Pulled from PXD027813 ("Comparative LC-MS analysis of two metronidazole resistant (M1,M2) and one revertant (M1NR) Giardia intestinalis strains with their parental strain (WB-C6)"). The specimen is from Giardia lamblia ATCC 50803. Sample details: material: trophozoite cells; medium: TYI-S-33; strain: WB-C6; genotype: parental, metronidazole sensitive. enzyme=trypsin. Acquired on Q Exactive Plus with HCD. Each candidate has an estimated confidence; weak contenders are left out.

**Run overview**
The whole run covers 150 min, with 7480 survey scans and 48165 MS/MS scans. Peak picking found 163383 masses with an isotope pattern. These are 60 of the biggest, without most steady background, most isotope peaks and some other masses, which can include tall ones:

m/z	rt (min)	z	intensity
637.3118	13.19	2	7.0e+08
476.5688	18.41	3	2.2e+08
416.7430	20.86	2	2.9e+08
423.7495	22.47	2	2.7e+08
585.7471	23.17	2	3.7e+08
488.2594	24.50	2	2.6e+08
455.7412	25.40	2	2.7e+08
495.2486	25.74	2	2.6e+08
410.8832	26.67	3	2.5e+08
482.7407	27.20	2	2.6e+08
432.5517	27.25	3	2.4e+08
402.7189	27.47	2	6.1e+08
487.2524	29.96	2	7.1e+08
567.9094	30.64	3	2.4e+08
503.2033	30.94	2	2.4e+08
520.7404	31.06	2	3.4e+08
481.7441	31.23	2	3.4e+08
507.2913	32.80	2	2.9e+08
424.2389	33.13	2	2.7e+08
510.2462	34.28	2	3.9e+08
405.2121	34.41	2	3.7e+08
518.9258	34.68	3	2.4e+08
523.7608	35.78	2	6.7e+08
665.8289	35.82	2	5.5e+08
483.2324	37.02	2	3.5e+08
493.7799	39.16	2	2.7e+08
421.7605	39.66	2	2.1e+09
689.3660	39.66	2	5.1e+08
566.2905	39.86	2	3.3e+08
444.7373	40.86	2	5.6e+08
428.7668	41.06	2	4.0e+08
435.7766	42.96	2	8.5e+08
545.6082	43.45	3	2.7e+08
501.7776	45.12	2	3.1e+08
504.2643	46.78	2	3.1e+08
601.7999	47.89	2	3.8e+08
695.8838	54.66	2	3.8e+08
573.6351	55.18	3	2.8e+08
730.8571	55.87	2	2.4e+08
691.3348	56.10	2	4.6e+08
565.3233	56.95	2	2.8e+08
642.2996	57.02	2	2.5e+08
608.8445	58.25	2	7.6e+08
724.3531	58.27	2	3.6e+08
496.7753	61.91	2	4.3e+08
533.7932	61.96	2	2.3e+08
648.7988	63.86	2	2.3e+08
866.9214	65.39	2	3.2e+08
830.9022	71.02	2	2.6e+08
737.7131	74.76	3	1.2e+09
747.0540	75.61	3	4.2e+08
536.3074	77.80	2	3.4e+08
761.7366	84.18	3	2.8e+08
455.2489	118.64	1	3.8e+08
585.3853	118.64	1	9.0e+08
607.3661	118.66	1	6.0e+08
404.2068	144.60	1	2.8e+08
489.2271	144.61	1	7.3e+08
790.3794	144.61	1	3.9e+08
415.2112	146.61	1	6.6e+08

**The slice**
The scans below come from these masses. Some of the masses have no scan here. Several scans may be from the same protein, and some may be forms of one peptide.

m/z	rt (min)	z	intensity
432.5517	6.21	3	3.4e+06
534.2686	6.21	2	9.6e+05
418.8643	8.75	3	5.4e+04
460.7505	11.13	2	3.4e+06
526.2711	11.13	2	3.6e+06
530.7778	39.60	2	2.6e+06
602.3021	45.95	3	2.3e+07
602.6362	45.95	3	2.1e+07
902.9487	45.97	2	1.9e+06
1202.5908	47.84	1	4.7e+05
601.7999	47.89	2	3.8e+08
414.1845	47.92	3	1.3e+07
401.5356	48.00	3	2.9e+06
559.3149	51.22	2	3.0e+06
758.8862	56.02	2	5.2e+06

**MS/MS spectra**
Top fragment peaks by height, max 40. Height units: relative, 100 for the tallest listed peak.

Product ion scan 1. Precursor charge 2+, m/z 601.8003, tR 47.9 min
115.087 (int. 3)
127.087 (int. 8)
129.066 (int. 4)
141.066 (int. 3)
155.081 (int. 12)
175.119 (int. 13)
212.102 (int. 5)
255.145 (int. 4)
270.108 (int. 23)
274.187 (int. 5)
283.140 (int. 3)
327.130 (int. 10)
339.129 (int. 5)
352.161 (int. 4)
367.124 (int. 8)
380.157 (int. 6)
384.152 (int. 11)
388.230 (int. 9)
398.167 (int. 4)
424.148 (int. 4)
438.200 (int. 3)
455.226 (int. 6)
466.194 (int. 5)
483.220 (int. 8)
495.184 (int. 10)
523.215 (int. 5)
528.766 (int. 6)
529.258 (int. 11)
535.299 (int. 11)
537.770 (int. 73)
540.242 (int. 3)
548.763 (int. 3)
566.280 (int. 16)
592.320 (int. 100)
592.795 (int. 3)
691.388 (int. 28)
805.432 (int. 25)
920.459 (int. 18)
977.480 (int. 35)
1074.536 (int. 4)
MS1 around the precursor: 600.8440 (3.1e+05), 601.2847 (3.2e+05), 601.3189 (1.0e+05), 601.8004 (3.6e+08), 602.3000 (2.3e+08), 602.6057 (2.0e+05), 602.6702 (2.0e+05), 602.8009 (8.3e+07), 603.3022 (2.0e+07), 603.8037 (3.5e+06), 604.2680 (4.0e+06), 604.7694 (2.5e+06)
Top candidate: AGPGDNVGFNVR
Match confidence: very high
Could also be: none
From: Elongation factor 1-alpha (TEF1, Q08046)
Annotated peaks:
int GP-CO 127.087
b2 129.066
int GP 155.081
y1 175.119
int GPG 212.102
a4 255.145
int PGD 270.108
y2 274.187
b4 283.140
int GPGD 327.130
b5-H2O 380.157
int PGDN 384.152
y3 388.230
b5 398.167
int PGDNV 483.220
b6-NH3 495.184
y10-H2O 2+ 528.766
y10-NH3 2+ 529.258
y4 535.299
y10 2+ 537.770
int PGDNVG 540.242
y11 2+ 566.280
y5 592.320
p-H2O 2+ 592.795
y6 691.388
y7 805.432
y8 920.459
y9 977.480
y10 1074.536

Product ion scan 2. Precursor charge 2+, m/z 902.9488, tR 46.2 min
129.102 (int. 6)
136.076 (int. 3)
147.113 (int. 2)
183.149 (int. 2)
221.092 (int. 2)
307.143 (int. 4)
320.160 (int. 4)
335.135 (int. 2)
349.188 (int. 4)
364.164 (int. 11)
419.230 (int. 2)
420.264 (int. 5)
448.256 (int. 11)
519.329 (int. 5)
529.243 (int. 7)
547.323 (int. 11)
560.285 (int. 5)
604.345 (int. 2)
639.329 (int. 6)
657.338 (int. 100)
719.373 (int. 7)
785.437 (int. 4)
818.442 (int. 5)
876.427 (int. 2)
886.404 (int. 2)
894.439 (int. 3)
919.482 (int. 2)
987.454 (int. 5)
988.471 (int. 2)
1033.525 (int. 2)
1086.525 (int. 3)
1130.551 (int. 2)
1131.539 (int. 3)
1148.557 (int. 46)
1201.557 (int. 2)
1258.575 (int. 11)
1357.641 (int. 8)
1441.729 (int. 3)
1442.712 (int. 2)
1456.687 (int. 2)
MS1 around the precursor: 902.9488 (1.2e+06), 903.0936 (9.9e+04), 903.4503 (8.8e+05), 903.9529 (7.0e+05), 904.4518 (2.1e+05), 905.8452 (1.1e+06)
Top candidate: KGYVVGDVTNDPPVGC[+57.0215]K
Match confidence: very high
Could also be: none
From: Elongation factor 1-alpha (TEF1, Q08046)
Annotated peaks:
y1-H2O 129.102
imm. Y 136.076
y1 147.113
int GY 221.092
y2 307.143
int GYV 320.160
b3 349.188
y3 364.164
int GYVV 419.230
b4 448.256
a5 519.329
b5 547.323
y5 560.285
b6 604.345
y6 657.338
b7 719.373
b8 818.442
y8 886.404
p-NH3 2+ 894.439
b9 919.482
y9 987.454
b10 1033.525
y10 1086.525
b11-H2O 1130.551
b11-NH3 1131.539
b11 1148.557
y11 1201.557
y12 1258.575
y13 1357.641
b14 1441.729

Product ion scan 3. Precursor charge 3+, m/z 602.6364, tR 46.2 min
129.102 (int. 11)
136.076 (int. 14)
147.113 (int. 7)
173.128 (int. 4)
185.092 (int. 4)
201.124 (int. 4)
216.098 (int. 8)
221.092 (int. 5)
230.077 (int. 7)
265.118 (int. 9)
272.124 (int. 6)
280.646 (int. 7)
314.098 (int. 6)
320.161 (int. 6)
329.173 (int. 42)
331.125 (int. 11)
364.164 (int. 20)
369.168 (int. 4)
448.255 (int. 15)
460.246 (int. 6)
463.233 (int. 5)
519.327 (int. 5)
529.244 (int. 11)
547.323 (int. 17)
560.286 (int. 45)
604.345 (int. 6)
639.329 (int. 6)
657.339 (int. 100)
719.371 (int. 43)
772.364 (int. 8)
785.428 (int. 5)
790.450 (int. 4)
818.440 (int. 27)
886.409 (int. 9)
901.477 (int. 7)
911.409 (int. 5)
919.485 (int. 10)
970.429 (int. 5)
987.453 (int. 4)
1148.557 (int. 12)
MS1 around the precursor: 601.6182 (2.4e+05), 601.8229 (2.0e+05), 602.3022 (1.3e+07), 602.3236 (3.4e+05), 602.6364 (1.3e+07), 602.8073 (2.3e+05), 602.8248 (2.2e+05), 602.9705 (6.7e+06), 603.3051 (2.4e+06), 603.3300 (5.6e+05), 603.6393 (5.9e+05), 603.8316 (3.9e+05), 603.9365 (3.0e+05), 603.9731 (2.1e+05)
Top candidate: KGYVVGDVTNDPPVGC[+57.0215]K via the M+1 peak
Match confidence: very high
Could also be: none
From: Elongation factor 1-alpha (TEF1, Q08046)
Annotated peaks:
y1-H2O 129.102
imm. Y 136.076
y1 147.113
int VT-CO 173.128
int VT 201.124
int TN 216.098
int GY 221.092
int ND 230.077
int VGD 272.124
y5 2+ 280.646
int GYV 320.161
y6 2+ 329.173
int TND 331.125
y3 364.164
b4 448.255
b9 2+ 460.246
y4 463.233
a5 519.327
b5 547.323
y5 560.286
b6 604.345
y6 657.339
b7 719.371
y7 772.364
a8 790.450
b8 818.440
y8 886.409
b9-H2O 901.477
b9 919.485
y9-NH3 970.429
y9 987.453
b11 1148.557

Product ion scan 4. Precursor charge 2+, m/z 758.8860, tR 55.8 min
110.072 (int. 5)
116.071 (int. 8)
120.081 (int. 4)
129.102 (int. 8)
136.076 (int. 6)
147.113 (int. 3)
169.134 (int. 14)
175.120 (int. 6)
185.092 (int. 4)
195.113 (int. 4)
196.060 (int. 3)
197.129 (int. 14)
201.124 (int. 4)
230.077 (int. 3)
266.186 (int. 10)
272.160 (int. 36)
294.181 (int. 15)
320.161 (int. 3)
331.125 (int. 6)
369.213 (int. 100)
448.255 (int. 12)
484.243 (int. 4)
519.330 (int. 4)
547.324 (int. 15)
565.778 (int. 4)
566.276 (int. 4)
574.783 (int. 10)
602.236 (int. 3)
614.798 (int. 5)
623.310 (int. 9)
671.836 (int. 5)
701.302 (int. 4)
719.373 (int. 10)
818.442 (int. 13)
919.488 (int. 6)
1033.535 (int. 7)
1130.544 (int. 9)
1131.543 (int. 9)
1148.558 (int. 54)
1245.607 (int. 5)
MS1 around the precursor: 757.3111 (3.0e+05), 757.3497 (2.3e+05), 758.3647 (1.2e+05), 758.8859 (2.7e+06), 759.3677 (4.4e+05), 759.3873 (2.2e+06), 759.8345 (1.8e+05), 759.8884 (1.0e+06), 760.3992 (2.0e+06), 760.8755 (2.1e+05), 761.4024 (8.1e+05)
Relative to scan 2, this peptide measures about 288.13 Da lighter. The peaks in common include scan 2's b4, b5, b7, b8, b9, b10 and b11. Moved by the same mass: that scan's y5 to 272.160 (y3 here), y6 to 369.213 (y4 here).
Top candidate: KGYVVGDVTNDPPVG
Match confidence: very high
Could also be: none
From: Elongation factor 1-alpha (TEF1, Q08046)
Annotated peaks:
imm. Y 136.076
int PV-CO 169.134
int PP 195.113
int PV 197.129
int VT 201.124
int ND 230.077
y3 272.160
int PPV 294.181
int GYV 320.161
int TND 331.125
y4 369.213
b4 448.255
y5 484.243
a5 519.330
b5 547.324
b11-H2O 2+ 565.778
b11-H2O 2+ M+1 566.276
b11 2+ 574.783
b12-NH3 2+ 614.798
b12 2+ 623.310
b13 2+ 671.836
b7 719.373
b8 818.442
b9 919.488
b10 1033.535
b11-H2O 1130.544
b11-H2O M+1 1131.543
b11 1148.558
b12 1245.607

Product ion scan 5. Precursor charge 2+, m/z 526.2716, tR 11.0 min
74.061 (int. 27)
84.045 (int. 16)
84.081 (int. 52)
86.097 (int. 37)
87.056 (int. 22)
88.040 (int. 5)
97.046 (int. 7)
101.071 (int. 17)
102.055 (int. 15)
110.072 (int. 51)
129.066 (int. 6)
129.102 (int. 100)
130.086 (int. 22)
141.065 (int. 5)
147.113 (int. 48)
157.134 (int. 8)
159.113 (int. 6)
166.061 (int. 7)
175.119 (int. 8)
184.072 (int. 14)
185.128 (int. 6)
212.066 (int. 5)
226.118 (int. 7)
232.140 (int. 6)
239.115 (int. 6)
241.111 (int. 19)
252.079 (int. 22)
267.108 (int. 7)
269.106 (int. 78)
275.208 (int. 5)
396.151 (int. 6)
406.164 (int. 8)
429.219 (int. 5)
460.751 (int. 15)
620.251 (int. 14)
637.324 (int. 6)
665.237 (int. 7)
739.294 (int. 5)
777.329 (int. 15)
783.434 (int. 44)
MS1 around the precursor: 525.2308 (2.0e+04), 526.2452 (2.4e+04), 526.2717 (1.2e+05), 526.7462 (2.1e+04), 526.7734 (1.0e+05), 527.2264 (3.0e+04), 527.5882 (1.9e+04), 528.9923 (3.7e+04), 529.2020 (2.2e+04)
Top candidate: MHHEELKK
Match confidence: very high
Could also be: none
From: Elongation factor 1-alpha (TEF1, Q08046)
Annotated peaks:
imm. E-H2O 84.045
imm. K-NH3 84.081
imm. L/I 86.097
imm. E 102.055
imm. H 110.072
y1-H2O 129.102
y1-NH3 130.086
y1 147.113
int HE-CO 239.115
a2 241.111
int HE 267.108
b2 269.106
y2 275.208
int HEE 396.151
b3 406.164
y7 2+ 460.751
b6 777.329
y6 783.434

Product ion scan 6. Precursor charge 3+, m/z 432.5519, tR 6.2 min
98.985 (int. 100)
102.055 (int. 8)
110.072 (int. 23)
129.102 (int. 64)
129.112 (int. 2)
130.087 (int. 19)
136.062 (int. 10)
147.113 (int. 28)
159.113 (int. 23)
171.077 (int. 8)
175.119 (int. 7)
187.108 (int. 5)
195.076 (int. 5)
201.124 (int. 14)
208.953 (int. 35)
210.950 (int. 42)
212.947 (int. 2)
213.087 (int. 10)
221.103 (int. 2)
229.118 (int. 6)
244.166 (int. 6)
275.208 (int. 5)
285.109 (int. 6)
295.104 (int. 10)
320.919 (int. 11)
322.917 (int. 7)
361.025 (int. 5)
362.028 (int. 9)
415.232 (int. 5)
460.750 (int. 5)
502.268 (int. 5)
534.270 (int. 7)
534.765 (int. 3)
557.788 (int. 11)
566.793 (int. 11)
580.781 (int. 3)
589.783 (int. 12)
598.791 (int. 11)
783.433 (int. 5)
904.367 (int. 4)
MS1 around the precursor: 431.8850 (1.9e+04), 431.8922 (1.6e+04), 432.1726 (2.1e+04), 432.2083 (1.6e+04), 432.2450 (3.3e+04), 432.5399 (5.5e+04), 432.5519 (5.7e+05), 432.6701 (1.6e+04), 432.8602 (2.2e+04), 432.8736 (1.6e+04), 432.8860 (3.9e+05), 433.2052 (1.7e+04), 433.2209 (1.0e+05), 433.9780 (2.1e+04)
Relative to scan 5, the neutral mass is about 244.11 Da heavier. Recurring here: scan 5's y1, y2, y6 and y7 2+.
Top candidate: VEM[+15.9949]HHEELKK
Match confidence: very high
Could also be: none
From: Elongation factor 1-alpha (TEF1, Q08046)
Annotated peaks:
imm. E 102.055
imm. H 110.072
y1-H2O 129.102
y1-NH3 130.087
y1 147.113
a2 201.124
b2 229.118
y2 275.208
y7 2+ 460.750
y8-CH4SO 2+ 502.268
y8 2+ 534.270
y9-CH4SO 2+ 566.793
y9-H2O 2+ 589.783
y9 2+ 598.791
y6 783.433

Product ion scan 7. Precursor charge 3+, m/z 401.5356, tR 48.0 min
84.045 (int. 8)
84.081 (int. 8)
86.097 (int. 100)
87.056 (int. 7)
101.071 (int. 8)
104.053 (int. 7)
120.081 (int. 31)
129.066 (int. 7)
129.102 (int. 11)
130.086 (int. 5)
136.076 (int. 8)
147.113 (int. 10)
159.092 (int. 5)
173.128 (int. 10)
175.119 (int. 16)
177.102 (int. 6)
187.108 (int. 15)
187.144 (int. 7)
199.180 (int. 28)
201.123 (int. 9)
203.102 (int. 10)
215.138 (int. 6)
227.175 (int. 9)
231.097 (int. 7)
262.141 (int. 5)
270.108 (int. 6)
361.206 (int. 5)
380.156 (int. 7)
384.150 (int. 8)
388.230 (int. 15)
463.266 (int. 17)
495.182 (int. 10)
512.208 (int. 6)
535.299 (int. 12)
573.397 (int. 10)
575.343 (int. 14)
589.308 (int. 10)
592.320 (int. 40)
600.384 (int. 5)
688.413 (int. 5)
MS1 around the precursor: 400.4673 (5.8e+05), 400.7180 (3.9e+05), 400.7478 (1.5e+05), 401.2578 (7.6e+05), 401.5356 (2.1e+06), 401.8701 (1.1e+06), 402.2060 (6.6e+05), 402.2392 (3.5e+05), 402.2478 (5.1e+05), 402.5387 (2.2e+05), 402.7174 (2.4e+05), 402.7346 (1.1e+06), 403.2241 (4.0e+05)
Same neutral mass as scan 1, in a different charge state and at about the same time. Recurring here: scan 1's b2, y1, y3, y4 and y5.
Top candidate: AGPGDNVGFNVR
Match confidence: very high
Could also be: none
From: Elongation factor 1-alpha (TEF1, Q08046)
Annotated peaks:
imm. N 87.056
a2 101.071
imm. F 120.081
b2 129.066
y1 175.119
int PGD 270.108
b5-H2O 380.156
int PGDN 384.150
y3 388.230
b6-NH3 495.182
b6 512.208
y4 535.299
y5 592.320

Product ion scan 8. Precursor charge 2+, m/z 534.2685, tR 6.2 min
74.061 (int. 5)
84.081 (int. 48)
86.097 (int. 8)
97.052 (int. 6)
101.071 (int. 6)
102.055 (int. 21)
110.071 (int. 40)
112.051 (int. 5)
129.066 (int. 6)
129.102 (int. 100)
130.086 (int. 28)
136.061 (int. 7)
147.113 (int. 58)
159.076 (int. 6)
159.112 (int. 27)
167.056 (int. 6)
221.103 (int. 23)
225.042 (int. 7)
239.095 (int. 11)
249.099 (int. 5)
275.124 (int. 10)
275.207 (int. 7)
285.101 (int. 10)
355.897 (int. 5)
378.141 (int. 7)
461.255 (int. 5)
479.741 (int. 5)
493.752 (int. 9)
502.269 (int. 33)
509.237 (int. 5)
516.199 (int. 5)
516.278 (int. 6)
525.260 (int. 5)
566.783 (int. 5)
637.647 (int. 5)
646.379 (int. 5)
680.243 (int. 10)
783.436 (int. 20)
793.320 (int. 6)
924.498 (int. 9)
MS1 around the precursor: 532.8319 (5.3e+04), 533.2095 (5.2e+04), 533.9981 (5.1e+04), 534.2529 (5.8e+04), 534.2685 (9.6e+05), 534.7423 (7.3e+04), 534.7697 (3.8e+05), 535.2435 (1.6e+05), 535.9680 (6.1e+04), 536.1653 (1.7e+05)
Relative to scan 5, the neutral mass is about 15.99 Da heavier. Recurring here: scan 5's y1, y2 and y6. Shifted by that mass: scan 5's b2 to 285.101, b6 to 793.320.
Top candidate: M[+15.9949]HHEELKK
Match confidence: very high
Could also be: none
From: Elongation factor 1-alpha (TEF1, Q08046)
Annotated peaks:
imm. K-NH3 84.081
imm. L/I 86.097
imm. E 102.055
imm. H 110.071
y1-H2O 129.102
y1-NH3 130.086
y1 147.113
b2-CH4SO 221.103
y2 275.207
b2 285.101
p-CH4SO 2+ 502.269
int HEEL 509.237
p-H2O 2+ 525.260
y5 646.379
b5 680.243
y6 783.436
b6 793.320

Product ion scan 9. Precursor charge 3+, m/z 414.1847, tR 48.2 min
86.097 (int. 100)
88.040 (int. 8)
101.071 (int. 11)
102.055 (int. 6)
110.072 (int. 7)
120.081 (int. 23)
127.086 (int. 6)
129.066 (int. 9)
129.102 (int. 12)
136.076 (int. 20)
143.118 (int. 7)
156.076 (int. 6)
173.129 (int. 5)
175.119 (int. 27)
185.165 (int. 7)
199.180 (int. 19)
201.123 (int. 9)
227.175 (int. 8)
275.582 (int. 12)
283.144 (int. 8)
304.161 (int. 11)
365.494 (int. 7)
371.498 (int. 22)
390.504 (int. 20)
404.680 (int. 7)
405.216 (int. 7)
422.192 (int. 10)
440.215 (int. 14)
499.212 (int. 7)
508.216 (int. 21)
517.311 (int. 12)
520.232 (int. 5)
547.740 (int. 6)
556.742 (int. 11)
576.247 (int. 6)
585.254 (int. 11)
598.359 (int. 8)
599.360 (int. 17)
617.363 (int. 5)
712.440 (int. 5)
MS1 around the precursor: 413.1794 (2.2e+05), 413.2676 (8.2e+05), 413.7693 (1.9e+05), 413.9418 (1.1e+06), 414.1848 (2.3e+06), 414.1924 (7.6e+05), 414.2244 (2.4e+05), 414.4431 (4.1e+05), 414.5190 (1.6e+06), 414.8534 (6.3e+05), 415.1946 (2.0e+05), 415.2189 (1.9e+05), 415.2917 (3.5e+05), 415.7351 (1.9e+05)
Top candidate: AGPGDNVGFNVR with a calcium ion in place of two protons (+37.947 Da); the site is not settled
Match confidence: low
Could also be: none
From: Elongation factor 1-alpha (TEF1, Q08046), if the peptide is right
Annotated peaks:
a2 101.071
imm. F 120.081
b2 129.066
y1 175.119
y10 3+ 371.498
y11 3+ 390.504
y9-H2O 2+ 499.212
y9 2+ 508.216
y10-H2O 2+ 547.740
y10 2+ 556.742
y11-H2O 2+ 576.247
y11 2+ 585.254

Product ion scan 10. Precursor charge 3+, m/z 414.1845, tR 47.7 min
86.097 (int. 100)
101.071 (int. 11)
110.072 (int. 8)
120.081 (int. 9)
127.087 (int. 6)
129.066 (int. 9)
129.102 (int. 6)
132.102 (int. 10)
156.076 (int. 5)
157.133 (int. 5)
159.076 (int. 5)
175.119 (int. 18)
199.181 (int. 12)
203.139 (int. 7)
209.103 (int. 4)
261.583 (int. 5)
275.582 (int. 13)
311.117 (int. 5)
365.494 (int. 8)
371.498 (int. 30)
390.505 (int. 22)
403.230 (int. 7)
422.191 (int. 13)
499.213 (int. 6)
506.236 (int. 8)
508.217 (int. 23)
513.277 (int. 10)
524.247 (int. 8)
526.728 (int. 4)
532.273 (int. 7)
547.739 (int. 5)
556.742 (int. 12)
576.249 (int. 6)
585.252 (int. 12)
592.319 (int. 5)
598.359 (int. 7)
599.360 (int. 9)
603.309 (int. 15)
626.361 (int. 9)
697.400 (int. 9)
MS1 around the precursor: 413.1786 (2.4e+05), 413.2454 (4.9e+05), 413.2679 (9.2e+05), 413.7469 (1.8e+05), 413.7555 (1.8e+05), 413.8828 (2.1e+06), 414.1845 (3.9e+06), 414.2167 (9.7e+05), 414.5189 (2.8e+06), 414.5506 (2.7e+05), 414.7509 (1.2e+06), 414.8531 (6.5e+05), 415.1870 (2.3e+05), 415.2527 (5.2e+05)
Top candidate: AGPGDNVGFNVR and a calcium ion in place of two protons (+37.947 Da), position not fixed by the fragments
Match confidence: low
Could also be: none
From: Elongation factor 1-alpha (TEF1, Q08046), if the peptide is right
Annotated peaks:
a2 101.071
imm. F 120.081
b2 129.066
y1 175.119
y10 3+ 371.498
y11 3+ 390.505
y9-H2O 2+ 499.213
y9 2+ 508.217
y10-H2O 2+ 547.739
y10 2+ 556.742
y11-H2O 2+ 576.249
y11 2+ 585.252
y5 592.319

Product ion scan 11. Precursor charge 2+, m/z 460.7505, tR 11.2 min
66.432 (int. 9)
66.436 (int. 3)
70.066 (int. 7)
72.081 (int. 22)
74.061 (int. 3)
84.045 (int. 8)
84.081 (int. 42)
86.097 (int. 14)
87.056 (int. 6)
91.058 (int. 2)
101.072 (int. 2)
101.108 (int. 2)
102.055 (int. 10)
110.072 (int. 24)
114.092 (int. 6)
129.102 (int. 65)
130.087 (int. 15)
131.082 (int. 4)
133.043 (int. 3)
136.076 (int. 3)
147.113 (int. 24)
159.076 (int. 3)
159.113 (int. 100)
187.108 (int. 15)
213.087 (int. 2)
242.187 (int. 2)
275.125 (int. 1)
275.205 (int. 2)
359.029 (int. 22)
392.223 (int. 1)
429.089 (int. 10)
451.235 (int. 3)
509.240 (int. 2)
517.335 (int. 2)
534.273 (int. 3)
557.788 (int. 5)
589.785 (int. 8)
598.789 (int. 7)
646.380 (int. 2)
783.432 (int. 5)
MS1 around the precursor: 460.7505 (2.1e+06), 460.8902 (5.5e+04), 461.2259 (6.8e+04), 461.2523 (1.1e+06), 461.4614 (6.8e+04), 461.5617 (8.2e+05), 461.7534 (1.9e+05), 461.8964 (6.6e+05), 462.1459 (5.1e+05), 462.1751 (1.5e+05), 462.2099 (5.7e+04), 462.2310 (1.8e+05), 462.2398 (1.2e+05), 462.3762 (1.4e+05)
Against scan 5, the neutral mass is about 131.04 Da lighter. The two peak together, so the shorter may have broken off the longer in the ion source. The peaks in common include scan 5's y1, y2 and y6. Moved by the same mass: that scan's b3 to 275.125 (b2 here).
Top candidate: HHEELKK
Match confidence: moderate
Could also be: none
From: Elongation factor 1-alpha (TEF1, Q08046), if the peptide is right
Annotated peaks:
imm. E-H2O 84.045
imm. K-NH3 84.081
imm. L/I 86.097
imm. K 101.108
imm. E 102.055
imm. H 110.072
y1-H2O 129.102
y1-NH3 130.087
y1 147.113
b2 275.125
y2 275.205
y6 2+ 392.223
y4 517.335
y5 646.380
y6 783.432

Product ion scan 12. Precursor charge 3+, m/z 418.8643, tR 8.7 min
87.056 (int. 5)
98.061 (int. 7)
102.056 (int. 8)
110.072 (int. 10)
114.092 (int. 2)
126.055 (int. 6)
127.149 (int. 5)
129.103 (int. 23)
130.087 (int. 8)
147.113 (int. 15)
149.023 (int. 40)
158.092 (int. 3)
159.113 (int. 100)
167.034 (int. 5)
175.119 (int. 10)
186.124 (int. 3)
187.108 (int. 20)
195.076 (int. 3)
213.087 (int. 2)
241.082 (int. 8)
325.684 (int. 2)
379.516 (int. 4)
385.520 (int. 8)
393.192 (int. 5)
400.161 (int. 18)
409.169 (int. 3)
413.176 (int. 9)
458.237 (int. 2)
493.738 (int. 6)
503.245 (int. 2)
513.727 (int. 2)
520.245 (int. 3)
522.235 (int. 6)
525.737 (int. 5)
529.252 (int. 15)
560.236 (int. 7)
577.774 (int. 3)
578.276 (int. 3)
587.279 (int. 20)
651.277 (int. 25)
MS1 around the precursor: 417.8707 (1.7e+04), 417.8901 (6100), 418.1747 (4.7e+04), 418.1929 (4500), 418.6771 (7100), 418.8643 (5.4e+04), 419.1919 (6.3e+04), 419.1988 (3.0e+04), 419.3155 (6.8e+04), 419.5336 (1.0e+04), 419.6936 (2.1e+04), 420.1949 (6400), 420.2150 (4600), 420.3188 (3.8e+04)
Top candidate: SVEM[+15.9949]HHEELK
Match confidence: low
Could also be: none
From: Elongation factor 1-alpha (TEF1, Q08046), if the peptide is right
Annotated peaks:
imm. E 102.056
imm. H 110.072
y1-H2O 129.103
y1-NH3 130.087
y1 147.113
a2 159.113
b2 187.108
y8-H2O 2+ 525.737

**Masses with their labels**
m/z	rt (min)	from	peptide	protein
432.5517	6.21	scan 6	VEM[+15.9949]HHEELKK	TEF1
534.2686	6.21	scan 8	M[+15.9949]HHEELKK	TEF1
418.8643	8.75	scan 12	SVEM[+15.9949]HHEELK (uncertain)	TEF1, if the peptide is right
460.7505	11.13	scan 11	HHEELKK (uncertain)	TEF1, if the peptide is right
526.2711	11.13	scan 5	MHHEELKK	TEF1
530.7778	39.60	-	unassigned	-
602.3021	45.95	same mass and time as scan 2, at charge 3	KGYVVGDVTNDPPVGC[+57.0215]K	TEF1
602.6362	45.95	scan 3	KGYVVGDVTNDPPVGC[+57.0215]K via the M+1 peak	TEF1
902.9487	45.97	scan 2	KGYVVGDVTNDPPVGC[+57.0215]K	TEF1
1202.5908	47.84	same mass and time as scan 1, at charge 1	AGPGDNVGFNVR	TEF1
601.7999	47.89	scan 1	AGPGDNVGFNVR	TEF1
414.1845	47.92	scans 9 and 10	AGPGDNVGFNVR with a calcium ion in place of two protons (+37.947 Da) (unlocalised) (only a guess)	TEF1, if the peptide is right
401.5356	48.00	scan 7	AGPGDNVGFNVR	TEF1
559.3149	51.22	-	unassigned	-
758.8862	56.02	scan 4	KGYVVGDVTNDPPVG	TEF1

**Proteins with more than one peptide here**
- Scans 1, 2, 3, 4, 5, 6, 7 and 8: 5 peptides of Elongation factor 1-alpha (TEF1, Q08046). These scans cover residues 261-282 and 291-307 of its 396 residues. Scans 9, 10, 11 and 12 may belong here too.